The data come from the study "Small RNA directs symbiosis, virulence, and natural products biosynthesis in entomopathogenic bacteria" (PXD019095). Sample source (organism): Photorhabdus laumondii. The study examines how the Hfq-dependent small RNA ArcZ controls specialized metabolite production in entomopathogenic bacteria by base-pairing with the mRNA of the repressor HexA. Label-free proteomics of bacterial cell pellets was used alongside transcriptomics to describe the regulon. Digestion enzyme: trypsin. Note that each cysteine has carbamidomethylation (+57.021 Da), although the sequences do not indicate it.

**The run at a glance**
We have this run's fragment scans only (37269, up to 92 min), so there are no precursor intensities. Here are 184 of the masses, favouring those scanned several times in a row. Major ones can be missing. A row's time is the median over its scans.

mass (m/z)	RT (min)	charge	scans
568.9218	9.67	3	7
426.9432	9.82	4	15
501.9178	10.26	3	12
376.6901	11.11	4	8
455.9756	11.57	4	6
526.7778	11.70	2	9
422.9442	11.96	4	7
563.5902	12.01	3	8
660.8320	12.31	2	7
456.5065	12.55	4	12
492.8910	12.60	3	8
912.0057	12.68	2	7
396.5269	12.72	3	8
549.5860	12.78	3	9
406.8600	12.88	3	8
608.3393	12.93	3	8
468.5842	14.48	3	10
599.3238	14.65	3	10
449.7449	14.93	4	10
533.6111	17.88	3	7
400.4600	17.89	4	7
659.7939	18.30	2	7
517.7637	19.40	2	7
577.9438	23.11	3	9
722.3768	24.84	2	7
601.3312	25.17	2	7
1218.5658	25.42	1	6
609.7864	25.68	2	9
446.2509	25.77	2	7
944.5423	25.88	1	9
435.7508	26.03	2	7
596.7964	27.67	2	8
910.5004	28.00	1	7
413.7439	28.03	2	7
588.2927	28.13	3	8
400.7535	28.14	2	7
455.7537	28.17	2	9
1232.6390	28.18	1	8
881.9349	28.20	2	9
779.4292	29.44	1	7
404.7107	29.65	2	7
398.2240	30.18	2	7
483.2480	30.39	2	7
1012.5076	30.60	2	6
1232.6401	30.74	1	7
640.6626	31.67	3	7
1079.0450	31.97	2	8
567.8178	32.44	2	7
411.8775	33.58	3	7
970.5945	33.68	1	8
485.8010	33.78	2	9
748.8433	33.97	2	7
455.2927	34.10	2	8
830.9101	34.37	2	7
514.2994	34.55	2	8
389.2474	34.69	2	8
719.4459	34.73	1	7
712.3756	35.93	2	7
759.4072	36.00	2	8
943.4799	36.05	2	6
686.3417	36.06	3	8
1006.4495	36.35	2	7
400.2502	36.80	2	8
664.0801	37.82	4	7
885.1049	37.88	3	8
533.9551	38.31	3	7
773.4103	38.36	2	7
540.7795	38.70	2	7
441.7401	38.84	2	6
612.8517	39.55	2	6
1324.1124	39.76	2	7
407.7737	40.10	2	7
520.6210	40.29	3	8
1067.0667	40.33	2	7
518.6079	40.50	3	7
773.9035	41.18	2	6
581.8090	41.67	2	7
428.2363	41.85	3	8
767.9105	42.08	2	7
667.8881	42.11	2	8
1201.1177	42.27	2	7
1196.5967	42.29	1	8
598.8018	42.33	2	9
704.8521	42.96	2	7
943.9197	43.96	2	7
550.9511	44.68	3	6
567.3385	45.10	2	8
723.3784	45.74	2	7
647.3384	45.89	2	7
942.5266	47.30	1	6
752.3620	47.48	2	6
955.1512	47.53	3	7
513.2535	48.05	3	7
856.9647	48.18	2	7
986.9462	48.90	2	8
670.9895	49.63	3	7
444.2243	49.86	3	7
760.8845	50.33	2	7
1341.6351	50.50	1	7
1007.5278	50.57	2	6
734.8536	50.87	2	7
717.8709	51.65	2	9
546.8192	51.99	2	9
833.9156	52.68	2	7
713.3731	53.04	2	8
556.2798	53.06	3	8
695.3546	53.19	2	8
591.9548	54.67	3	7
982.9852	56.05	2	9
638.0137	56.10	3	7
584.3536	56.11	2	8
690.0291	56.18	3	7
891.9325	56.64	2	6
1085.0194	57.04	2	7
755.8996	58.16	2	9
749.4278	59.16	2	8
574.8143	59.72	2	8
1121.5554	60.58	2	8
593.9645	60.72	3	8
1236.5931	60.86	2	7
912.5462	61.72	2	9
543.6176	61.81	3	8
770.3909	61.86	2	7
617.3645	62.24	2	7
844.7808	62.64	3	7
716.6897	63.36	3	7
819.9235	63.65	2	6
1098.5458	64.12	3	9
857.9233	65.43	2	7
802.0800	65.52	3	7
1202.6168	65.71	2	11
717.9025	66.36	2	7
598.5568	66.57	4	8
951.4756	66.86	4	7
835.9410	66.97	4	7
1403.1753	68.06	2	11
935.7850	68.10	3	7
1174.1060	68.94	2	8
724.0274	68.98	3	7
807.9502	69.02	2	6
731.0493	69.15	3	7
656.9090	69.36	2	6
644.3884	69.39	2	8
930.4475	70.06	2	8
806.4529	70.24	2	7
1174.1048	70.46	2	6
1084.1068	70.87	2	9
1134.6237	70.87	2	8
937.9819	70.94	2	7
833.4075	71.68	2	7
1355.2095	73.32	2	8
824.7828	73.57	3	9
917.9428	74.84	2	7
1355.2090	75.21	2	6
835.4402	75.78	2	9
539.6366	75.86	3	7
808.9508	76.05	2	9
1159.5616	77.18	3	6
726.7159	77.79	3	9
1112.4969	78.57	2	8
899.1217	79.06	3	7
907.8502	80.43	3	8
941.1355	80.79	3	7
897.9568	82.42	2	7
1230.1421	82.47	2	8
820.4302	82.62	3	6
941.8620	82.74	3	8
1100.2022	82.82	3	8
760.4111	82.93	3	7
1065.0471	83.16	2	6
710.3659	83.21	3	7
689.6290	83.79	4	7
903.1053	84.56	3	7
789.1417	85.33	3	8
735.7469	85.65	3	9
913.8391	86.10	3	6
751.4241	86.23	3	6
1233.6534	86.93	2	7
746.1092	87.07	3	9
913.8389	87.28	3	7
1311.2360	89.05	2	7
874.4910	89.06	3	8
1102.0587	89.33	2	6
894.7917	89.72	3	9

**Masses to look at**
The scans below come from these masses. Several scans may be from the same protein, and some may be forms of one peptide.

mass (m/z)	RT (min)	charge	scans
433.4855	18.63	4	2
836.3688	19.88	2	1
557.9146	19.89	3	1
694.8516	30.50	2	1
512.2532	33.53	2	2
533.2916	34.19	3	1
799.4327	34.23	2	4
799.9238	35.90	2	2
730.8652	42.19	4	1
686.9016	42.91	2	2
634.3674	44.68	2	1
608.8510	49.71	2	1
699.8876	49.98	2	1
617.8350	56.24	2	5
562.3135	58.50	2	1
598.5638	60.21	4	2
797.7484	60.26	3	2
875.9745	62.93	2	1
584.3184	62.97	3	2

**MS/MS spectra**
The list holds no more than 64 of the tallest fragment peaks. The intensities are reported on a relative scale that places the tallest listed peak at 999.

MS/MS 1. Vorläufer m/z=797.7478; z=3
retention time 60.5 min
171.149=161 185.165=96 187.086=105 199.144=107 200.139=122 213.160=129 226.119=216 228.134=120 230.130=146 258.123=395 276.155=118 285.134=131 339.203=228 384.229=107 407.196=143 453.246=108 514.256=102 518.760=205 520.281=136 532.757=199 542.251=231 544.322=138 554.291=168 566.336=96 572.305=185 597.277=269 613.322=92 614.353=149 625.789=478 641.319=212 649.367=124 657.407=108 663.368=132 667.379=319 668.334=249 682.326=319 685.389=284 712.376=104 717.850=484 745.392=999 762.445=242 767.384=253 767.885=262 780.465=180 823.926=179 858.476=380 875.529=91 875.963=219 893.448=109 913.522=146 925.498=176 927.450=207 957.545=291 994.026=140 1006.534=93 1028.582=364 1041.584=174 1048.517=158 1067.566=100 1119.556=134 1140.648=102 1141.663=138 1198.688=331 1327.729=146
Match: AWFHVSAAGHEGLAVLPQLMEK
Estimated probability: 99%
Other contenders: none found
Protein: Photorhabdus luminescens subsp. laumondii TTO1 complete genome segment 7/17 (plu1883, Q7N5R1)
Annotated peaks: y2 +EK 276.155, y3 +M 407.196, y4 +L 520.281, y6 +PQ 745.392, y7 +L 858.476, y8 +V 957.545, y9 +A 1028.582, y10 +L 1141.663, y11 +G 1198.688, y12 +E 1327.729, y17++ 875.963, y18++ +V 925.498, y19++ +H 994.026, y20++ +F 1067.566, b2 +AW 258.123, b4 +FH 542.251, b5 +V 641.319, b9 927.450, b10++ +H 532.757, b11++ +E 597.277, b12++ +G 625.789, b13++ +L 682.326, b14++ +A 717.850, b15++ +V 767.384, b16++ +L 823.926, a2 230.130, a4 514.256, a5 613.322, internal-VL-CO 185.165, internal-VL 213.160, internal-PQ 226.119, internal-FH 285.134, internal-LPQ 339.203, b15++ isotope 767.885

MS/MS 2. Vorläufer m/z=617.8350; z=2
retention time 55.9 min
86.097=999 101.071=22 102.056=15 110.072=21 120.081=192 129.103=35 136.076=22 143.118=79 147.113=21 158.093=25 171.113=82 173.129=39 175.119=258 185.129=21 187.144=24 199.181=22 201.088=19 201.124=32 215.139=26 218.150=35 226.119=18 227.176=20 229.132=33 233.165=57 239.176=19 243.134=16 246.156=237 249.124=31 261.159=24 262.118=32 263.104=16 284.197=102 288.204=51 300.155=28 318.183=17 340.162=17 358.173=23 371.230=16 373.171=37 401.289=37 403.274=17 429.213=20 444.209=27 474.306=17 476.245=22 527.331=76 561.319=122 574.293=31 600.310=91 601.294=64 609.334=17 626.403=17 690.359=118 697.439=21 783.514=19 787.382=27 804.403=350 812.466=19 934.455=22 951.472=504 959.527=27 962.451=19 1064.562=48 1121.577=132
Match: LGIFNECLIR
Estimated probability: 99%
Other contenders: none found
Protein: Photorhabdus luminescens subsp. laumondii TTO1 complete genome segment 7/17 (plu1883, Q7N5R1)
Annotated peaks: y1 +R 175.119, y2 +I 288.204, y3 +L 401.289, y4 +C 561.319, y5 +E 690.359, y6 +N 804.403, y7 +F 951.472, y7++ 476.245, y8 +I 1064.562, y9 +G 1121.577, b2 +LG 171.113, b3 +I 284.197, y1-NH3 158.093, y6-NH3 787.382, a2 143.118, internal-LI-CO 199.181, internal-LI 227.176, internal-IF-CO 233.165, internal-IF 261.159, internal-FN 262.118, internal-GIF 318.183, Imm-L/I 86.097, Imm-E 102.056, Imm-F 120.081
Probably co-isolated: EFFDAVPALAR, charge 2, m/z 618.32; its peaks: y2 246.156, y5 527.331, y6 626.403, y7 697.439, y8 812.466, y9 959.527

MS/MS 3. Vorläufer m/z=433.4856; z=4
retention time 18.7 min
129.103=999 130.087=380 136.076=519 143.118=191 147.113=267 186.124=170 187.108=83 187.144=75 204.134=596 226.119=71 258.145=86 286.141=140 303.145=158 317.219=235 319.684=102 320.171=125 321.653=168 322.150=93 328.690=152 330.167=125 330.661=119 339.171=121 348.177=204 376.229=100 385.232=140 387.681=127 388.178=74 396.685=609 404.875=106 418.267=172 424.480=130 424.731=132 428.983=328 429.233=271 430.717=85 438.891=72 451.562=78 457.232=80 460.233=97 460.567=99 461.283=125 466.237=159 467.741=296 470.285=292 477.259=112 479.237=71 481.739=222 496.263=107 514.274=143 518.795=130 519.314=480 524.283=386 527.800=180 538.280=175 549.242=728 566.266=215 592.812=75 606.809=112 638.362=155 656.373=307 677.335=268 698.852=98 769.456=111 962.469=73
Match: YRNDKN[+0.9840]GIIHTTIGK
Estimated probability: 90%
Other contenders: none found
Protein: Large ribosomal subunit protein uL1 (rplA, Q7N9A7)
Annotated peaks: y1 +K 147.113, y2 +G 204.134, y3 +I 317.219, y4 +T 418.267, y5 +T 519.314, y6 +H 656.373, y6++ 328.690, y7 +I 769.456, y7++ 385.232, y9++ +GI 470.285, y10++ +N[+0.9840] 527.800, b2 +YR 320.171, b4 +ND 549.242, b5 +K 677.335, b5++ 339.171, b6++ +N[+0.9840] 396.685, b8 +GI 962.469, b8++ 481.739, b9++ +I 538.280, b10++ +H 606.809, b10+++ 404.875, y1-H2O 129.103, y1-NH3 130.087, y2-H2O 186.124, y2-NH3 187.108, y6-H2O 638.362, y6-H2O++ 319.684, y7-H2O++ 376.229, y9-H2O++ 461.283, y10-H2O++ 518.795, b2-NH3 303.145, b5-H2O++ 330.167, b5-NH3++ 330.661, b6-H2O++ 387.681, b12-H2O++ 698.852, p-H2O++++ 428.983, p-NH3++++ 429.233, internal-N[+0.9840]GI 286.141, internal-RNDK 514.274, Imm-Y 136.076, b6-H2O++ isotope 388.178

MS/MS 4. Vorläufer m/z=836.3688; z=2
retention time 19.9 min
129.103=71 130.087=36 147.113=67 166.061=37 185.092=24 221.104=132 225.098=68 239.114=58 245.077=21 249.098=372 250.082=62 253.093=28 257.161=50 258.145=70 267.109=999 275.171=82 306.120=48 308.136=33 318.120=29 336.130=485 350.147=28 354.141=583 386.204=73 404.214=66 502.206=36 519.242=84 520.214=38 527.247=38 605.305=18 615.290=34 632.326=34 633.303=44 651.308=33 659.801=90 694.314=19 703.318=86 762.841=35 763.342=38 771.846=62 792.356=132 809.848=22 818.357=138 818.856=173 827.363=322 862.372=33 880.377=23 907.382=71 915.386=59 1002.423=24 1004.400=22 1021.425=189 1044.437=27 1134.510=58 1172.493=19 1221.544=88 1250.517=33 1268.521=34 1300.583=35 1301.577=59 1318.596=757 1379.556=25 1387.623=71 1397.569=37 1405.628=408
Match: EHSPSINDCLDEQK
Estimated probability: 99%
Other contenders: none found
Protein: Photorhabdus luminescens subsp. laumondii TTO1 complete genome segment 7/17 (plu1883, Q7N5R1)
Annotated peaks: y1 +K 147.113, y2 +Q 275.171, y3 +E 404.214, y4 +D 519.242, y5 +L 632.326, y6 +C 792.356, y7 +D 907.382, y8 +N 1021.425, y9 +I 1134.510, y10 +S 1221.544, y11 +P 1318.596, y11++ 659.801, y12 +S 1405.628, y12++ 703.318, y13++ +H 771.846, b2 +EH 267.109, b3 +S 354.141, b6 +PSI 651.308, b8 +ND 880.377, b11 +CLD 1268.521, b12 +E 1397.569, y1-H2O 129.103, y1-NH3 130.087, y2-H2O 257.161, y2-NH3 258.145, y3-H2O 386.204, y8-NH3 1004.400, y11-H2O 1300.583, y11-NH3 1301.577, y12-H2O 1387.623, y12-H2O++ 694.314, y13-H2O++ 762.841, b2-H2O 249.098, b3-H2O 336.130, b5-H2O 520.214, b6-H2O 633.303, b8-H2O 862.372, b11-H2O 1250.517, b12-H2O 1379.556, a2 239.114, p-H2O++ 827.363, internal-SP 185.092, internal-HS 225.098, internal-DE 245.077, internal-PSIND 527.247, y13-H2O++ isotope 763.342

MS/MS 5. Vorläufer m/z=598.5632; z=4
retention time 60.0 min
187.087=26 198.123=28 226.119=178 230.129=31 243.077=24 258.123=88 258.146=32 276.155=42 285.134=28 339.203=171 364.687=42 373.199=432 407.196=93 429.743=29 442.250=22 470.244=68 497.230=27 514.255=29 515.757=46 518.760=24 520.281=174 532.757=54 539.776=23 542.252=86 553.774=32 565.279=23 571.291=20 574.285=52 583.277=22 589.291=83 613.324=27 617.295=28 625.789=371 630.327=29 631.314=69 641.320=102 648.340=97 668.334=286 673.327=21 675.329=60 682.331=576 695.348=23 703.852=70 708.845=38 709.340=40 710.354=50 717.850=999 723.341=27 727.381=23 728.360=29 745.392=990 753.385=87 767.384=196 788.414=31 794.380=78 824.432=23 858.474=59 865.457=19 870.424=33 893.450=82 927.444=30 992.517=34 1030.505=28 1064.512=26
Same neutral mass as scan 1, at another charge and at about the same time. The peaks in common include that scan's b13++, b14++, b15++, y2, y3, y4, y6 and y7.
Match: AWFHVSAAGHEGLAVLPQLMEK
Estimated probability: 99%
Other contenders: none found
Protein: Photorhabdus luminescens subsp. laumondii TTO1 complete genome segment 7/17 (plu1883, Q7N5R1)
Annotated peaks: y2 +EK 276.155, y3 +M 407.196, y4 +L 520.281, y5 +Q 648.340, y6 +P 745.392, y6++ 373.199, y7 +L 858.474, y7++ 429.743, b2 +AW 258.123, b4 +FH 542.252, b5 +V 641.320, b8 +SAA 870.424, b9 +G 927.444, b10 +H 1064.512, b10++ 532.757, b12++ +EG 625.789, b13++ +L 682.331, b14++ +A 717.850, b15++ +V 767.384, y2-H2O 258.146, y5-H2O 630.327, y5-NH3 631.314, y6-H2O 727.381, y15-NH3++ 788.414, b13-H2O++ 673.327, b14-H2O++ 708.845, a2 230.129, a4 514.255, a5 613.324, internal-PQ-CO 198.123, internal-PQ 226.119, internal-FH 285.134, internal-LPQ 339.203, internal-PQLM 470.244, b14-H2O++ isotope 709.340

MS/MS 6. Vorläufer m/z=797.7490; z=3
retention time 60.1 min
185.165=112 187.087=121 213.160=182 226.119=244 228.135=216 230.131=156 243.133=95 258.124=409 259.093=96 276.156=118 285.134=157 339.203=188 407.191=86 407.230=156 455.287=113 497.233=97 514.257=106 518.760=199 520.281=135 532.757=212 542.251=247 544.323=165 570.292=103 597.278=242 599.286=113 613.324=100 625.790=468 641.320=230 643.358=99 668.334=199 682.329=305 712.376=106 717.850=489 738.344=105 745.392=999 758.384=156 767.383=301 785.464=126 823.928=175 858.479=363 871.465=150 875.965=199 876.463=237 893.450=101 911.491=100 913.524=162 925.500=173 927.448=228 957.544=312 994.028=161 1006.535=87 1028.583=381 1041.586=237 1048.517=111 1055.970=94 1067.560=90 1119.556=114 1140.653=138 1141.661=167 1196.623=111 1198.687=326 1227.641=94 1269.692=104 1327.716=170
Same neutral mass as scan 5, at another charge and at about the same time. Shared peaks include that scan's b12++, b13++, b14++, b15++, y2, y4, y6 and y7.
Match: AWFHVSAAGHEGLAVLPQLMEK
Estimated probability: 99%
Other contenders: none found
Protein: Photorhabdus luminescens subsp. laumondii TTO1 complete genome segment 7/17 (plu1883, Q7N5R1)
Annotated peaks: y2 +EK 276.156, y4 +LM 520.281, y6 +PQ 745.392, y7 +L 858.479, y8 +V 957.544, y9 +A 1028.583, y10 +L 1141.661, y11 +G 1198.687, y17++ 875.965, y18++ +V 925.500, y19++ +H 994.028, y20++ +F 1067.560, b2 +AW 258.124, b4 +FH 542.251, b5 +V 641.320, b9 927.448, b10++ +H 532.757, b11++ +E 597.278, b12++ +G 625.790, b13++ +L 682.329, b14++ +A 717.850, b15++ +V 767.383, b16++ +L 823.928, b15-H2O++ 758.384, a2 230.131, a4 514.257, a5 613.324, internal-VL-CO 185.165, internal-VL 213.160, internal-PQ 226.119, internal-FH 285.134, internal-LPQ 339.203, internal-PQLME 599.286, y17++ isotope 876.463

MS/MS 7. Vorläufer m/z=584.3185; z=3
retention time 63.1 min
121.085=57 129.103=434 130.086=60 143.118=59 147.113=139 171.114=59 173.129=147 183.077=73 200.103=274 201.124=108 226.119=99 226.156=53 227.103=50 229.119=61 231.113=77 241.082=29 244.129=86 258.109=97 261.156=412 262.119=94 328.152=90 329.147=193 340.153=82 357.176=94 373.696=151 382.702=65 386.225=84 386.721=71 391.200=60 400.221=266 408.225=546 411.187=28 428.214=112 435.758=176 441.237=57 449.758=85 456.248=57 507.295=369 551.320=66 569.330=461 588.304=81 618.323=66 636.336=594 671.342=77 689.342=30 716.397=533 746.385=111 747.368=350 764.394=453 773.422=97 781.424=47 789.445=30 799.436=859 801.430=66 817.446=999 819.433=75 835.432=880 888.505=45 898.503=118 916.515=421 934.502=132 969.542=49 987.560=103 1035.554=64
Match: KPETLFTVAQEVFNK
Estimated probability: 99%
Other contenders: none found
Protein: Photorhabdus luminescens subsp. laumondii TTO1 complete genome segment 7/17 (plu1883, Q7N5R1)
Annotated peaks: y1 +K 147.113, y2 +N 261.156, y3 +F 408.225, y4 +V 507.295, y5 +E 636.336, y6 +Q 764.394, y6++ 382.702, y7 +A 835.432, y8 +V 934.502, y9 +T 1035.554, b2 +KP 226.156, b4 +ET 456.248, b5 +L 569.330, b6 +F 716.397, b7 +T 817.446, b8 +V 916.515, b9 +A 987.560, y1-H2O 129.103, y1-NH3 130.086, y2-NH3 244.129, y3-NH3 391.200, y5-H2O 618.323, y6-H2O 746.385, y6-NH3 747.368, y6-H2O++ 373.696, b5-H2O 551.320, b7-H2O 799.436, b7-H2O++ 400.221, b8-H2O 898.503, b8-H2O++ 449.758, b9-H2O 969.542, a7 789.445, internal-VA-CO 143.118, internal-VA 171.114, internal-TV-CO 173.129, internal-AQ 200.103, internal-TV 201.124, internal-PE 227.103, internal-EV 229.119, internal-QE 258.109, internal-FN 262.119, internal-PET 328.152, internal-AQE 329.147, internal-QEV 357.176, internal-VAQE 428.214, internal-PETL 441.237, internal-PETLF 588.304, internal-PETLFT 689.342

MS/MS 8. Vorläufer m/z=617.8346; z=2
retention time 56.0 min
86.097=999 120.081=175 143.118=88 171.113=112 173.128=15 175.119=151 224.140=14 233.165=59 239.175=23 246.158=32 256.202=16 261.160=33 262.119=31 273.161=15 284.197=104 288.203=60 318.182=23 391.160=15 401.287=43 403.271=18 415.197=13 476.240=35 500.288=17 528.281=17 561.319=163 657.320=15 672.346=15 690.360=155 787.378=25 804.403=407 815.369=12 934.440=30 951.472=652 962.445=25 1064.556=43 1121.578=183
Same precursor as scan 2 and at about the same time. Recurring here: that scan's y3, y4, y5, y6, y7, y7++, y8 and y9.
Match: LGIFNECLIR
Estimated probability: 99%
Other contenders: none found
Protein: Photorhabdus luminescens subsp. laumondii TTO1 complete genome segment 7/17 (plu1883, Q7N5R1)
Annotated peaks: y1 +R 175.119, y2 +I 288.203, y3 +L 401.287, y4 +C 561.319, y5 +E 690.360, y6 +N 804.403, y7 +F 951.472, y7++ 476.240, y8 +I 1064.556, y9 +G 1121.578, b2 +LG 171.113, b3 +I 284.197, y5-H2O 672.346, y6-NH3 787.378, y7-NH3 934.440, b5-NH3 528.281, b6-NH3 657.320, a2 143.118, a3 256.202, internal-IF-CO 233.165, internal-IF 261.160, internal-FN 262.119, internal-GIF 318.182, internal-FNE 391.160, Imm-L/I 86.097, Imm-F 120.081

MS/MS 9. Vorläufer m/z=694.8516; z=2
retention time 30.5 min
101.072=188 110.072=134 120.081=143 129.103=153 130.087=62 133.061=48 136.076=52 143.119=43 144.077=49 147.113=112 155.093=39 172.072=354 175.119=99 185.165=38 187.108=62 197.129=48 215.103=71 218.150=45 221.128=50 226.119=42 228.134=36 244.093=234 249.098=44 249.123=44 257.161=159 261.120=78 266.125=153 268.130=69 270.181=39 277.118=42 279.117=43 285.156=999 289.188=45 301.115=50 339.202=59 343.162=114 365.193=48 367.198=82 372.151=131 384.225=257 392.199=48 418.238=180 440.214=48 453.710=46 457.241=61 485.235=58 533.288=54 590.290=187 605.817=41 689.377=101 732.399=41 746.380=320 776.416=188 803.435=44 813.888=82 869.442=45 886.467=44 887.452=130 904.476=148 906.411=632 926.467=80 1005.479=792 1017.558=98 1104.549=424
Match: NGLVVCGVGDAATR
Estimated probability: 99%
Other contenders: none found
Protein: Photorhabdus luminescens subsp. laumondii TTO1 complete genome segment 7/17 (plu1883, Q7N5R1)
Annotated peaks: y1 +R 175.119, y4 +AAT 418.238, y6 +GD 590.290, y8 +GV 746.380, y9 +C 906.411, y9++ 453.710, y10 +V 1005.479, y11 +V 1104.549, b2 +NG 172.072, b3 +L 285.156, b4 +V 384.225, b3-NH3 268.130, b4-NH3 367.198, a2 144.077, a3 257.161, internal-GDA 244.093, internal-GLV 270.181, internal-VGDA 343.162

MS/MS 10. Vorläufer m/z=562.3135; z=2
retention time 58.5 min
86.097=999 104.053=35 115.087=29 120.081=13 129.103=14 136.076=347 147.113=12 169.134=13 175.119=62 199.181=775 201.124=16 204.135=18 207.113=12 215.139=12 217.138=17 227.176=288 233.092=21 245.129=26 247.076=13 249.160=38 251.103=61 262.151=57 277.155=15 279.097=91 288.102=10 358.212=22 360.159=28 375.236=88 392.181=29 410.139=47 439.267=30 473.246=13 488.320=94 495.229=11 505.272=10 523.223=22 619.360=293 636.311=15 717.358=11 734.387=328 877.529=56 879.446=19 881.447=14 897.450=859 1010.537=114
Match: LLYDMLLSR
Estimated probability: 99%
Other contenders: none found
Protein: Photorhabdus luminescens subsp. laumondii TTO1 complete genome segment 7/17 (plu1883, Q7N5R1)
Annotated peaks: y1 +R 175.119, y2 +S 262.151, y3 +L 375.236, y4 +L 488.320, y5 +M 619.360, y6 +D 734.387, y7 +Y 897.450, y8 +L 1010.537, b2 +LL 227.176, b5 +YDM 636.311, y3-NH3 358.212, y6-NH3 717.358, y7-H2O 879.446, a2 199.181, internal-LS 201.124, internal-ML-CO 217.138, internal-ML 245.129, internal-DM 247.076, internal-LY-CO 249.160, internal-YD-CO 251.103, internal-LY 277.155, internal-YD 279.097, internal-DML 360.159, internal-LYD 392.181, internal-YDM 410.139, internal-DMLL 473.246, internal-LYDM 523.223, Imm-L/I 86.097, Imm-M 104.053, Imm-Y 136.076

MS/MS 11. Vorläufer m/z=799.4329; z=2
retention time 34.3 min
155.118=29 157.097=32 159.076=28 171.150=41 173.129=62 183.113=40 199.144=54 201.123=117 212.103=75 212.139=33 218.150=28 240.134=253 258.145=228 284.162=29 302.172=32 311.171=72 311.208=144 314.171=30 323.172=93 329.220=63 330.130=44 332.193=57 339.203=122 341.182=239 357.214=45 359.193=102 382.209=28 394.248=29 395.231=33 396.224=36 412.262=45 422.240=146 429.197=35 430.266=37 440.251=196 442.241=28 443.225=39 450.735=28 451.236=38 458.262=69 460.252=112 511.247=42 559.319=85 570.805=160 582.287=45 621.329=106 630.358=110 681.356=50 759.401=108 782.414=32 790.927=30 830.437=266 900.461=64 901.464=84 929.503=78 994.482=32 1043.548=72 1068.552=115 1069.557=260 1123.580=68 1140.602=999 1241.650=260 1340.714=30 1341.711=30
Match: VGTVTPNVAEAVQNAK
Estimated probability: 99%
Other contenders: none found
Protein: Large ribosomal subunit protein uL1 (rplA, Q7N9A7)
Annotated peaks: y2 +AK 218.150, y3 +N 332.193, y4 +Q 460.252, y5 +V 559.319, y6 +A 630.358, y7 +E 759.401, y8 +A 830.437, y9 +V 929.503, y10 +N 1043.548, y11 +P 1140.602, y11++ 570.805, y12 +T 1241.650, y12++ 621.329, y13 +V 1340.714, b2 +VG 157.097, b3 +T 258.145, b4 +V 357.214, b5 +T 458.262, y2-NH3 201.123, y4-H2O 442.241, y4-NH3 443.225, y11-NH3 1123.580, b3-H2O 240.134, b4-H2O 339.203, b5-H2O 440.251, a4 329.220, a5 430.266, internal-GT 159.076, internal-PN 212.103, internal-TVT-H2O 284.162, internal-TVT 302.172, internal-PNV 311.171, internal-GTVT 359.193, internal-PNVA 382.209, internal-PNVAE 511.247, internal-PNVAEA 582.287, y13 isotope 1341.711

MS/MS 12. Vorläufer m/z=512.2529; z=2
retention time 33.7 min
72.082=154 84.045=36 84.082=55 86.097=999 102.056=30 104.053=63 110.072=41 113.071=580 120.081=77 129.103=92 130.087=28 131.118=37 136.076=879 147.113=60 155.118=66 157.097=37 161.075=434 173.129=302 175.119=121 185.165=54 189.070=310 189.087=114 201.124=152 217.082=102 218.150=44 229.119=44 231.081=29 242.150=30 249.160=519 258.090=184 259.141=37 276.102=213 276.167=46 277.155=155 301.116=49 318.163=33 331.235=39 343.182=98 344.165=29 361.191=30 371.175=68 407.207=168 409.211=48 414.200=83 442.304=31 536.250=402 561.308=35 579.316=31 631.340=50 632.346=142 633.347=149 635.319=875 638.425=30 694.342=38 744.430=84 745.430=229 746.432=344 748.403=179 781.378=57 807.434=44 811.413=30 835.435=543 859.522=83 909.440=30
Match: GMSIVEMTR
Estimated probability: 99%
Other contenders: none found
Protein: Photorhabdus luminescens subsp. laumondii TTO1 complete genome segment 7/17 (plu1883, Q7N5R1)
Annotated peaks: y1 +R 175.119, y2 +T 276.167, y3 +M 407.207, y4 +E 536.250, y5 +V 635.319, y5++ 318.163, y6 +I 748.403, y7 +S 835.435, b2 +GM 189.070, b3 +S 276.102, y2-NH3 259.141, b3-H2O 258.090, b4-H2O 371.175, a2 161.075, internal-SI-CO 173.129, internal-SI 201.124, internal-VE 229.119, Imm-V 72.082, Imm-E-H2O 84.045, Imm-L/I 86.097, Imm-E 102.056, Imm-M 104.053
Probably co-isolated: SELDVAFDK, charge 2, m/z 512.25; its peaks: y1 147.113, b2 217.082, y3 409.211, y5 579.316, y6 694.342, y7 807.434

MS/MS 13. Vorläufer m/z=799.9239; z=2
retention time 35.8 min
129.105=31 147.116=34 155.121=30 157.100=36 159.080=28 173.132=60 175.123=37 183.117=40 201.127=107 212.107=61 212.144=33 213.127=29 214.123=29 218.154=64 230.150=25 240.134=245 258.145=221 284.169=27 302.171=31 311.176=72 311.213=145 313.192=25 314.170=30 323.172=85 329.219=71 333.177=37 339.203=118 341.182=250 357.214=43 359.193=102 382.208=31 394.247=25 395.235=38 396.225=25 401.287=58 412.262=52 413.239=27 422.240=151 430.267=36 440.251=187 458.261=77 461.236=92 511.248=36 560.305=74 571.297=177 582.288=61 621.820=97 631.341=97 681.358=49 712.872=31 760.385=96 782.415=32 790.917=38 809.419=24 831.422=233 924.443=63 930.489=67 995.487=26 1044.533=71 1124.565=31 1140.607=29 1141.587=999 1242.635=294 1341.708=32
Relative to scan 11, the neutral mass is about 0.98 Da heavier. Recurring here: scan 11's b3, b4 and b5. Moved by the same mass: scan 11's y3 to 333.177, y4 to 461.236, y5 to 560.305, y6 to 631.341, y7 to 760.385.
Match: VGTVTPNVAEAVQN[+0.9840]AK
Estimated probability: 98%
Other contenders: none found
Protein: Large ribosomal subunit protein uL1 (rplA, Q7N9A7)
Annotated peaks: y3 +N[+0.9840]AK 333.177, y4 +Q 461.236, y5 +V 560.305, y6 +A 631.341, y7 +E 760.385, y8 +A 831.422, y9 +V 930.489, y10 +N 1044.533, y11 +P 1141.587, y11++ 571.297, y12 +T 1242.635, y12++ 621.820, y13 +V 1341.708, b3 +VGT 258.145, b4 +V 357.214, b5 +T 458.261, y1-H2O 129.105, y11-NH3 1124.565, y14-H2O++ 712.872, b3-H2O 240.134, b4-H2O 339.203, b5-H2O 440.251, a3 230.150, a4 329.219, a5 430.267, p-H2O++ 790.917, internal-GT 159.080, internal-TV-CO 173.132, internal-TV-H2O 183.117, internal-TV 201.127, internal-PN 212.107, internal-NV 214.123, internal-TVT 302.171, internal-PNV 311.176, internal-GTVT 359.193, internal-PNVA 382.208, internal-PNVAE 511.248, internal-PNVAEA 582.288

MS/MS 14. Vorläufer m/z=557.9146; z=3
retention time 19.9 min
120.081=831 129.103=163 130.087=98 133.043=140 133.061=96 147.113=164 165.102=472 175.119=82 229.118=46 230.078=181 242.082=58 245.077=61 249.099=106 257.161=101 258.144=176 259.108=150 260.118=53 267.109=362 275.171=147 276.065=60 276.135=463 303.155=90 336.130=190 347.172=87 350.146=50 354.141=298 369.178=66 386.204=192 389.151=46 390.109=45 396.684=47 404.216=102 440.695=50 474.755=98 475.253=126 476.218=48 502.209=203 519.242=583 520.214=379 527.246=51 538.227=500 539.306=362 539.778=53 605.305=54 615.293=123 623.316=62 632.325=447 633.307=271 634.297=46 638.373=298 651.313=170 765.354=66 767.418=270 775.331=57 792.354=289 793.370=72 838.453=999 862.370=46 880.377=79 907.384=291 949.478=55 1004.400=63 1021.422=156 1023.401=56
Same neutral mass as scan 4, in a different charge state and at about the same time. The peaks in common include scan 4's y1, y2, y3, y4, y5, y6, y7 and y8.
Match: EHSPSINDCLDEQK
Estimated probability: 99%
Other contenders: none found
Protein: Photorhabdus luminescens subsp. laumondii TTO1 complete genome segment 7/17 (plu1883, Q7N5R1)
Annotated peaks: y1 +K 147.113, y2 +Q 275.171, y3 +E 404.216, y4 +D 519.242, y5 +L 632.325, y6 +C 792.354, y6++ 396.684, y7 +D 907.384, y8 +N 1021.422, b2 +EH 267.109, b3 +S 354.141, b5 +PS 538.227, b6 +I 651.313, b7 +N 765.354, b8 +D 880.377, b8++ 440.695, y1-H2O 129.103, y1-NH3 130.087, y2-H2O 257.161, y2-NH3 258.144, y3-H2O 386.204, y5-NH3 615.293, y6-NH3 775.331, y8-NH3 1004.400, b2-H2O 249.099, b3-H2O 336.130, b5-H2O 520.214, b8-H2O 862.370, a6 623.316, internal-LD 229.118, internal-ND 230.078, internal-DE 245.077, internal-DC 276.065, internal-DCL 389.151, internal-NDC 390.109, internal-PSIND 527.246, Imm-C(cam) 133.043, y6 isotope 793.370
Probably co-isolated: FQAEVGGHLR, charge 2, m/z 557.29; its peaks: y1 175.119, b2 276.135, b3 347.172, b4 476.218, y5 539.306, y6 638.373, y7 767.418, y8 838.453

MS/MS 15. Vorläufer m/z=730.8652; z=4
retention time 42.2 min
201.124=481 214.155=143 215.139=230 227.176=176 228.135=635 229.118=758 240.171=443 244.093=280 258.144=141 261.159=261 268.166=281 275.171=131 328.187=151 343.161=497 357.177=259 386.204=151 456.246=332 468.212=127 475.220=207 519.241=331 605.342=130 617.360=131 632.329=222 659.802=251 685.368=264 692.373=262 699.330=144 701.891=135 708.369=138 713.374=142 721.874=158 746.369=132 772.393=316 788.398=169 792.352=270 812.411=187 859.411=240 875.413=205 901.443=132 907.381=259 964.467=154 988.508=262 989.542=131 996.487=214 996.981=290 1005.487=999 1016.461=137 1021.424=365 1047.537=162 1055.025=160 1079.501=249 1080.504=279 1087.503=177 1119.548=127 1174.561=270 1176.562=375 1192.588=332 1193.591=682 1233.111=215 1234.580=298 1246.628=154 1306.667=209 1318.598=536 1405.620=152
Relative to scan 4, this peptide measures about 1248.71 Da heavier. Recurring here: that scan's y4, y5, y6, y7, y8, y11, y11++ and y12.
Match: IDVQINEVPLKEHSPSINDCLDEQK
Estimated probability: 99%
Other contenders: none found
Protein: Photorhabdus luminescens subsp. laumondii TTO1 complete genome segment 7/17 (plu1883, Q7N5R1)
Annotated peaks: y2 +QK 275.171, y4 +DE 519.241, y5 +L 632.329, y6 +C 792.352, y7 +D 907.381, y8 +N 1021.424, y11 +PSI 1318.598, y11++ 659.802, y12 +S 1405.620, y17++ 1005.487, y18++ +V 1055.025, y19++ +E 1119.548, y20++ +N 1176.562, y21++ +I 1233.111, b2 +ID 229.118, b3 +V 328.187, b4 +Q 456.246, b7 +INE 812.411, y2-NH3 258.144, y3-H2O 386.204, y17-H2O++ 996.487, y17-NH3++ 996.981, b21-H2O++ 1192.588, a2 201.124, internal-VQ 228.135, internal-NE 244.093, internal-DVQ 343.161, internal-INE 357.177, internal-PLKEH 605.342, internal-PLKEHS 692.373

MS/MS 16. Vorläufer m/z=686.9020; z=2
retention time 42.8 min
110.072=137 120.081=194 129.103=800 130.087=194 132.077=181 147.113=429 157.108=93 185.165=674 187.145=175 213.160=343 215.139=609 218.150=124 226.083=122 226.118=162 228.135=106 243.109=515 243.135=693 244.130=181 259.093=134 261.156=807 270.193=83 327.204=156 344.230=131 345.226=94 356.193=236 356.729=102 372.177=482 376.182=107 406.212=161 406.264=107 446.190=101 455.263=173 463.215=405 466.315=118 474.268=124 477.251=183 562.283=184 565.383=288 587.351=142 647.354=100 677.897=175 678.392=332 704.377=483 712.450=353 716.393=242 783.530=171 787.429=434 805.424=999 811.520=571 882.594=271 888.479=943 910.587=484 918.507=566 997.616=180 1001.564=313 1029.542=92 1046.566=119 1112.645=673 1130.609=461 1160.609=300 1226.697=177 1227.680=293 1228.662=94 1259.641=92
Match: RLPVVFVVSDNK
Estimated probability: 99%
Other contenders: none found
Protein: Photorhabdus luminescens subsp. laumondii TTO1 complete genome segment 7/17 (plu1883, Q7N5R1)
Annotated peaks: y1 +K 147.113, y2 +N 261.156, y3 +D 376.182, y4 +S 463.215, y5 +V 562.283, b2 +RL 270.193, b4 +PV 466.315, b5 +V 565.383, b6 +F 712.450, b6++ 356.729, b7 +V 811.520, b7++ 406.264, b8 +V 910.587, b9 +S 997.616, b10 +D 1112.645, b11 +N 1226.697, y1-H2O 129.103, y1-NH3 130.087, y2-NH3 244.130, y4-NH3 446.190, a7 783.530, a8 882.594, p-H2O++ 677.897, p-NH3++ 678.392, Imm-F 120.081
Probably co-isolated: VINQLTGGLAGMAK, charge 2, m/z 686.89; its peaks: b2 213.160, y2 218.150, b3 327.204, y4 406.212, b4 455.263, y5 477.251, y7 647.354, y8 704.377, y9 805.424, y10 918.507, y11 1046.566, y12 1160.609

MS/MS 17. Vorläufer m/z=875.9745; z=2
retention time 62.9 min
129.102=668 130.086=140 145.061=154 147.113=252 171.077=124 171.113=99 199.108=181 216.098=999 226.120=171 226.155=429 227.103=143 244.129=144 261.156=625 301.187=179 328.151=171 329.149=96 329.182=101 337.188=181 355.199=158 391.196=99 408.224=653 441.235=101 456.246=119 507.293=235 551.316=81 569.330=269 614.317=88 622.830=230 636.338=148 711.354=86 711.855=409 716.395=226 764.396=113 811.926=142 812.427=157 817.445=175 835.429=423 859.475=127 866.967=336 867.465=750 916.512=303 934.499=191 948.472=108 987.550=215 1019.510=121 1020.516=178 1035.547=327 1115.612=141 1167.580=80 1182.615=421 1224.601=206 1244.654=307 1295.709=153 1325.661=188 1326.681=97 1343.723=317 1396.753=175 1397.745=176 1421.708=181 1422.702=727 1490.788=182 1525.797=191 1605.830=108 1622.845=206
Same neutral mass as scan 7, in a different charge state and at about the same time. The peaks in common include scan 7's y2, y3, y4, y5, y6, y7, y8 and y9.
Match: KPETLFTVAQEVFNK
Estimated probability: 99%
Other contenders: none found
Protein: Photorhabdus luminescens subsp. laumondii TTO1 complete genome segment 7/17 (plu1883, Q7N5R1)
Annotated peaks: y1 +K 147.113, y2 +N 261.156, y3 +F 408.224, y4 +V 507.293, y5 +E 636.338, y6 +Q 764.396, y7 +A 835.429, y8 +V 934.499, y9 +T 1035.547, y10 +F 1182.615, y11 +L 1295.709, y12 +T 1396.753, y13 +E 1525.797, y14 +P 1622.845, y14++ 811.926, b2 +KP 226.155, b3 +E 355.199, b4 +T 456.246, b5 +L 569.330, b6 +F 716.395, b7 +T 817.445, b8 +V 916.512, b9 +A 987.550, b10 +Q 1115.612, b11 +E 1244.654, b11++ 622.830, b12 +V 1343.723, b13 +F 1490.788, y1-H2O 129.102, y1-NH3 130.086, y2-NH3 244.129, y3-NH3 391.196, y14-NH3 1605.830, b3-H2O 337.188, b5-H2O 551.316, b11-NH3++ 614.317, p-H2O++ 866.967, p-NH3++ 867.465, internal-VA 171.113, internal-PE-CO 199.108, internal-PE 227.103, internal-PET 328.151, internal-AQE 329.149, internal-PETL 441.235, y14++ isotope 812.427, y12 isotope 1397.745
Probably co-isolated: SGALPTGFALMDEAELK, charge 2, m/z 875.44; its peaks: b2 145.061, b3 216.098, b4 329.182, y8 948.472, y9 1019.510, y13 1421.708

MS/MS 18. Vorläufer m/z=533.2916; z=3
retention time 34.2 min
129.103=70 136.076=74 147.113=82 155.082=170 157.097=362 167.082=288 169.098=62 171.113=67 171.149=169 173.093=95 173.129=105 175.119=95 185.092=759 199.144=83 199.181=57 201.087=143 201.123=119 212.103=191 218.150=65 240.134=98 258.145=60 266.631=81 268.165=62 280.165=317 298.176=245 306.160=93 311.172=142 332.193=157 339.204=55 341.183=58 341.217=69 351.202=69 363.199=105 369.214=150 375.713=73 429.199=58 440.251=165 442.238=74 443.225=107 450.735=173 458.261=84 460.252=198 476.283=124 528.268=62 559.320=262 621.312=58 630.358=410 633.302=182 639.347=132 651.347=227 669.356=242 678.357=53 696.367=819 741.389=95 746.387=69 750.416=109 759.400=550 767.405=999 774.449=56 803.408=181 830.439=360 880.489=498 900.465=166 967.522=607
Same neutral mass as scan 11, at another charge and at about the same time. Shared peaks include that scan's b5, y2, y3, y4, y5, y6, y7 and y8.
Match: VGTVTPNVAEAVQNAK
Estimated probability: 99%
Other contenders: none found
Protein: Large ribosomal subunit protein uL1 (rplA, Q7N9A7)
Annotated peaks: y1 +K 147.113, y2 +A 218.150, y3 +N 332.193, y4 +Q 460.252, y5 +V 559.320, y5++ 280.165, y6 +A 630.358, y7 +E 759.400, y8 +A 830.439, b2 +VG 157.097, b3 +T 258.145, b5 +VT 458.261, b7 +PN 669.356, y2-NH3 201.123, y4-H2O 442.238, y4-NH3 443.225, y7-H2O 741.389, b3-H2O 240.134, b4-H2O 339.204, b5-H2O 440.251, b7-H2O 651.347, b8-H2O 750.416, a2 129.103, internal-VTP 298.176, internal-PNV 311.172

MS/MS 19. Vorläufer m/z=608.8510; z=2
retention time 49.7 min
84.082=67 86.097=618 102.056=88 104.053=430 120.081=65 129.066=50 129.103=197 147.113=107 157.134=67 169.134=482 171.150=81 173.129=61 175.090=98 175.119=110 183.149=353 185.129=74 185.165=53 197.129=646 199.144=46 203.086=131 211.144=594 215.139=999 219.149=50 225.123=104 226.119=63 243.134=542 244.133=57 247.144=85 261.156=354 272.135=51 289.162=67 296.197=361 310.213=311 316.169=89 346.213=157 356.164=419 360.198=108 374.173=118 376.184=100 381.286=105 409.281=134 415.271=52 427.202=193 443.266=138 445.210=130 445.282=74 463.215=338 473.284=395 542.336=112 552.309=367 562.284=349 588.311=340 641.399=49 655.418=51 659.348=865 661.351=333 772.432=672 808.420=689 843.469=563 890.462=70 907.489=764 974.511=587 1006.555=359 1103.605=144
Relative to scan 16, this peptide measures about 156.10 Da lighter. Shared peaks include that scan's y1, y2, y3, y4 and y5. Shifted by that mass: scan 16's b4 to 310.213 (b3 here), b5 to 409.281 (b4 here), b7 to 655.418 (b6 here).
Match: LPVVFVVSDNK
Estimated probability: 99%
Other contenders: none found
Protein: Photorhabdus luminescens subsp. laumondii TTO1 complete genome segment 7/17 (plu1883, Q7N5R1)
Annotated peaks: y1 +K 147.113, y2 +N 261.156, y3 +D 376.184, y4 +S 463.215, y5 +V 562.284, y6 +V 661.351, y7 +F 808.420, y8 +V 907.489, y9 +V 1006.555, y10 +P 1103.605, y10++ 552.309, b2 +LP 211.144, b3 +V 310.213, b4 +V 409.281, b6 +FV 655.418, y1-H2O 129.103, y2-NH3 244.133, y8-NH3 890.462, a2 183.149, a4 381.286, internal-PVV 296.197, internal-VVF 346.213, internal-PVVF 443.266, internal-VVFV 445.282, internal-PVVFV 542.336, internal-PVVFVV 641.399, Imm-K-NH3 84.082, Imm-L/I 86.097, Imm-F 120.081
Probably co-isolated: EIMALADLANR, charge 2, m/z 608.82; its peaks: y1 175.119, b2 243.134, y2 289.162, y3 360.198, b3 374.173, b4 445.210, y4 473.284, y5 588.311, y6 659.348, y7 772.432, y8 843.469, y9 974.511

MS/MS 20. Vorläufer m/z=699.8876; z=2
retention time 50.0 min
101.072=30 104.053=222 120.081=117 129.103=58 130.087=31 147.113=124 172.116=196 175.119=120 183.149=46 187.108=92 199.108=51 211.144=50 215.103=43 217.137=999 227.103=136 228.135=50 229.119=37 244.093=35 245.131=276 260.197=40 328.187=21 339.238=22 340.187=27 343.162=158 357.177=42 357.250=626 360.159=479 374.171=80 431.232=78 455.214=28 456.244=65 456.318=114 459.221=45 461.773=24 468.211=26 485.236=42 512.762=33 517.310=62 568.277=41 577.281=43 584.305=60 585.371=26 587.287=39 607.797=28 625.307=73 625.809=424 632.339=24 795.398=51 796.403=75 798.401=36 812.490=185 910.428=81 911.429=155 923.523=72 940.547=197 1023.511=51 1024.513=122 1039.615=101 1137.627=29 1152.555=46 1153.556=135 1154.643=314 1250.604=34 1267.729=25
Match: MIDVQINEVPLK
Estimated probability: 99%
Other contenders: none found
Protein: Photorhabdus luminescens subsp. laumondii TTO1 complete genome segment 7/17 (plu1883, Q7N5R1)
Annotated peaks: y1 +K 147.113, y2 +L 260.197, y3 +P 357.250, y4 +V 456.318, y7 +INE 812.490, y8 +Q 940.547, y9 +V 1039.615, y10 +D 1154.643, y11 +I 1267.729, b2 +MI 245.131, b3 +D 360.159, b5 +VQ 587.287, y1-H2O 129.103, y1-NH3 130.087, y3-H2O 339.238, y8-NH3 923.523, y8-H2O++ 461.773, b7-H2O 796.403, b9-H2O 1024.513, a2 217.137, internal-PL-CO 183.149, internal-DV-CO 187.108, internal-PL 211.144, internal-DV 215.103, internal-VQ 228.135, internal-ID 229.119, internal-NE 244.093, internal-IDV 328.187, internal-DVQ 343.162, internal-INE 357.177, internal-IDVQ 456.244, internal-QINE 485.236, Imm-Q 101.072, Imm-M 104.053

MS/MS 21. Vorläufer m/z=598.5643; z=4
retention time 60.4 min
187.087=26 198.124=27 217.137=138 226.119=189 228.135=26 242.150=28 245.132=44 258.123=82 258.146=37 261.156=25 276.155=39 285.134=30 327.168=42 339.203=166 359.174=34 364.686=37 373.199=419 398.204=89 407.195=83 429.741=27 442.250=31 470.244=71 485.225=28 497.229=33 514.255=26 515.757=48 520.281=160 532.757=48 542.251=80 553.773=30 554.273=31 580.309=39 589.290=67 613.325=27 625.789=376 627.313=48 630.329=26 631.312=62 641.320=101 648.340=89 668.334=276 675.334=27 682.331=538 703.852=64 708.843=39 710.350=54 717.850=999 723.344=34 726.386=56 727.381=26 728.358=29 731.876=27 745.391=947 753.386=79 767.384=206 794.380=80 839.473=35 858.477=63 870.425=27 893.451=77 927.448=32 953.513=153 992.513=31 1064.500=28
The same neutral mass as scan 6, at another charge and at about the same time. The peaks in common include scan 6's b12++, b13++, b14++, b15++, y2, y4, y6 and y7.
Match: AWFHVSAAGHEGLAVLPQLMEK
Estimated probability: 99%
Other contenders: none found
Protein: Photorhabdus luminescens subsp. laumondii TTO1 complete genome segment 7/17 (plu1883, Q7N5R1)
Annotated peaks: y2 +EK 276.155, y3 +M 407.195, y4 +L 520.281, y5 +Q 648.340, y6 +P 745.391, y6++ 373.199, y7 +L 858.477, y7++ 429.741, b2 +AW 258.123, b4 +FH 542.251, b5 +V 641.320, b6 +S 728.358, b8 +AA 870.425, b9 +G 927.448, b10 +H 1064.500, b10++ 532.757, b12++ +EG 625.789, b13++ +L 682.331, b14++ +A 717.850, b15++ +V 767.384, y2-H2O 258.146, y5-H2O 630.329, y5-NH3 631.312, y6-H2O 727.381, b14-H2O++ 708.843, a4 514.255, a5 613.325, internal-PQ-CO 198.124, internal-LM-CO 217.137, internal-PQ 226.119, internal-QL 242.150, internal-LM 245.132, internal-FH 285.134, internal-LPQ 339.203, internal-PQLM 470.244

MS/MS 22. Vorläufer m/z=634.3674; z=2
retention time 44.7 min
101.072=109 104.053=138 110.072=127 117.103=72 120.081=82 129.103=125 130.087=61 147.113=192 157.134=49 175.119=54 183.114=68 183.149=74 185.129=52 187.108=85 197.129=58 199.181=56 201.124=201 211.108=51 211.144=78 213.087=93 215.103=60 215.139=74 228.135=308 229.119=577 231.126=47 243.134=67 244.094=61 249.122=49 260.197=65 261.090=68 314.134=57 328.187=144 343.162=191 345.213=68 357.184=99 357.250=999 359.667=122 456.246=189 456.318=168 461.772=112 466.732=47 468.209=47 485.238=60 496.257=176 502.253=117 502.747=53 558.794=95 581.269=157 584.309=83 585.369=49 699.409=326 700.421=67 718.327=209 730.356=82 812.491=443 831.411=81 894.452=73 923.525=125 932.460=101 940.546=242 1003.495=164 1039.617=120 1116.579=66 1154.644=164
Compared with scan 20, the neutral mass is about 131.04 Da lighter. The peaks in common include scan 20's y1, y2, y3, y4, y7, y8, y9 and y10. Shifted by that mass: scan 20's b3 to 229.119 (b2 here), b5 to 456.246 (b4 here).
Match: IDVQINEVPLK
Estimated probability: 99%
Other contenders: none found
Protein: Photorhabdus luminescens subsp. laumondii TTO1 complete genome segment 7/17 (plu1883, Q7N5R1)
Annotated peaks: y1 +K 147.113, y2 +L 260.197, y3 +P 357.250, y4 +V 456.318, y6 +NE 699.409, y7 +I 812.491, y8 +Q 940.546, y9 +V 1039.617, y10 +D 1154.644, b2 +ID 229.119, b3 +V 328.187, b4 +Q 456.246, y1-H2O 129.103, y1-NH3 130.087, y8-NH3 923.525, y8-H2O++ 461.772, b2-H2O 211.108, b8-NH3 894.452, a2 201.124, internal-PL-CO 183.149, internal-DV-CO 187.108, internal-VP 197.129, internal-PL 211.144, internal-DV 215.103, internal-VQ 228.135, internal-NE 244.094, internal-DVQ 343.162, internal-QINE 485.238, Imm-Q 101.072, y6 isotope 700.421
Probably co-isolated: KHFESTPDTMEIIATIHGEGYR, charge 4, m/z 633.81; its peaks: y1 175.119, y5 581.269, y6 718.327, b6 730.356, y7 831.411, y8 932.460, y9 1003.495, y10 1116.579

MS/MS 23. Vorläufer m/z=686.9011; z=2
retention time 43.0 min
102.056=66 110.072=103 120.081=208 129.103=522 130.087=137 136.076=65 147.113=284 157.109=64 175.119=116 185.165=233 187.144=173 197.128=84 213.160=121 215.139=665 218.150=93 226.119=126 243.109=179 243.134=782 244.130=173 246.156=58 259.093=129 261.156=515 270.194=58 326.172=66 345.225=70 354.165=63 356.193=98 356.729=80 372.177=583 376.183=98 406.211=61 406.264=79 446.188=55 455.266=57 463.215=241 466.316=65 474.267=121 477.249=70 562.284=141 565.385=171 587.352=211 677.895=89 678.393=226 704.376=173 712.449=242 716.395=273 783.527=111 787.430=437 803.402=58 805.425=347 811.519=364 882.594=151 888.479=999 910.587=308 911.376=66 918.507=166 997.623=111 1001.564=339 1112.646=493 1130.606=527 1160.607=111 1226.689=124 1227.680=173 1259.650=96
Same precursor as scan 16 and at about the same time. Shared peaks include that scan's b9, b10, b11, y1, y2, y3, y4 and y5.
Match: RLPVVFVVSDNK
Estimated probability: 99%
Other contenders: none found
Protein: Photorhabdus luminescens subsp. laumondii TTO1 complete genome segment 7/17 (plu1883, Q7N5R1)
Annotated peaks: y1 +K 147.113, y2 +N 261.156, y3 +D 376.183, y4 +S 463.215, y5 +V 562.284, b2 +RL 270.194, b4 +PV 466.316, b5 +V 565.385, b6 +F 712.449, b6++ 356.729, b7 +V 811.519, b7++ 406.264, b8 +V 910.587, b9 +S 997.623, b10 +D 1112.646, b11 +N 1226.689, y1-H2O 129.103, y1-NH3 130.087, y2-NH3 244.130, y4-NH3 446.188, a7 783.527, a8 882.594, p-H2O++ 677.895, p-NH3++ 678.393, Imm-F 120.081, b11 isotope 1227.680
Probably co-isolated: VINQLTGGLAGMAK, charge 2, m/z 686.89; its peaks: b2 213.160, y2 218.150, y4 406.211, b4 455.266, y5 477.249, y8 704.376, y9 805.425, y10 918.507, y12 1160.607

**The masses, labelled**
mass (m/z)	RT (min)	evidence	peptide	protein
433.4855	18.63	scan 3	YRNDKN[+0.9840]GIIHTTIGK	rplA
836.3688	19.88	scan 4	EHSPSINDCLDEQK	Photorhabdus luminescens subsp. laumondii TTO1 complete genome segment 7/17 (Q7N5R1)
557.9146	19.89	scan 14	EHSPSINDCLDEQK	Photorhabdus luminescens subsp. laumondii TTO1 complete genome segment 7/17 (Q7N5R1)
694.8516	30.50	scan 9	NGLVVCGVGDAATR	Photorhabdus luminescens subsp. laumondii TTO1 complete genome segment 7/17 (Q7N5R1)
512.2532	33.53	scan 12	GMSIVEMTR	Photorhabdus luminescens subsp. laumondii TTO1 complete genome segment 7/17 (Q7N5R1)
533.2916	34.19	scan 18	VGTVTPNVAEAVQNAK	rplA
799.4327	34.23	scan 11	VGTVTPNVAEAVQNAK	rplA
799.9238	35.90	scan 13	VGTVTPNVAEAVQN[+0.9840]AK	rplA
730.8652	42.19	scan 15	IDVQINEVPLKEHSPSINDCLDEQK	Photorhabdus luminescens subsp. laumondii TTO1 complete genome segment 7/17 (Q7N5R1)
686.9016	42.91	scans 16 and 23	RLPVVFVVSDNK	Photorhabdus luminescens subsp. laumondii TTO1 complete genome segment 7/17 (Q7N5R1)
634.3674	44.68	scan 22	IDVQINEVPLK	Photorhabdus luminescens subsp. laumondii TTO1 complete genome segment 7/17 (Q7N5R1)
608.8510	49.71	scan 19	LPVVFVVSDNK	Photorhabdus luminescens subsp. laumondii TTO1 complete genome segment 7/17 (Q7N5R1)
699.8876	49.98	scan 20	MIDVQINEVPLK	Photorhabdus luminescens subsp. laumondii TTO1 complete genome segment 7/17 (Q7N5R1)
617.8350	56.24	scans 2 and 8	LGIFNECLIR	Photorhabdus luminescens subsp. laumondii TTO1 complete genome segment 7/17 (Q7N5R1)
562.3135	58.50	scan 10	LLYDMLLSR	Photorhabdus luminescens subsp. laumondii TTO1 complete genome segment 7/17 (Q7N5R1)
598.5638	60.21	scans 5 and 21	AWFHVSAAGHEGLAVLPQLMEK	Photorhabdus luminescens subsp. laumondii TTO1 complete genome segment 7/17 (Q7N5R1)
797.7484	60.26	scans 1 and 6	AWFHVSAAGHEGLAVLPQLMEK	Photorhabdus luminescens subsp. laumondii TTO1 complete genome segment 7/17 (Q7N5R1)
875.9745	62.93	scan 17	KPETLFTVAQEVFNK	Photorhabdus luminescens subsp. laumondii TTO1 complete genome segment 7/17 (Q7N5R1)
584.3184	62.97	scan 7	KPETLFTVAQEVFNK	Photorhabdus luminescens subsp. laumondii TTO1 complete genome segment 7/17 (Q7N5R1)

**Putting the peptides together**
- Scans 1, 2, 4, 5, 6, 7, 8, 9, 10, 12, 14, 15, 16, 17, 19, 20, 21, 22 and 23: 12 peptides of Photorhabdus luminescens subsp. laumondii TTO1 complete genome segment 7/17 (plu1883, Q7N5R1). These scans cover residues 1-35, 50-71, 89-97, 150-163, 178-189, 204-213 and 219-233 of its 665 residues.
- Scans 3, 11, 13 and 18: 2 peptides of Large ribosomal subunit protein uL1 (rplA, Q7N9A7). These scans cover residues 142-157 and 163-177 of its 233 residues.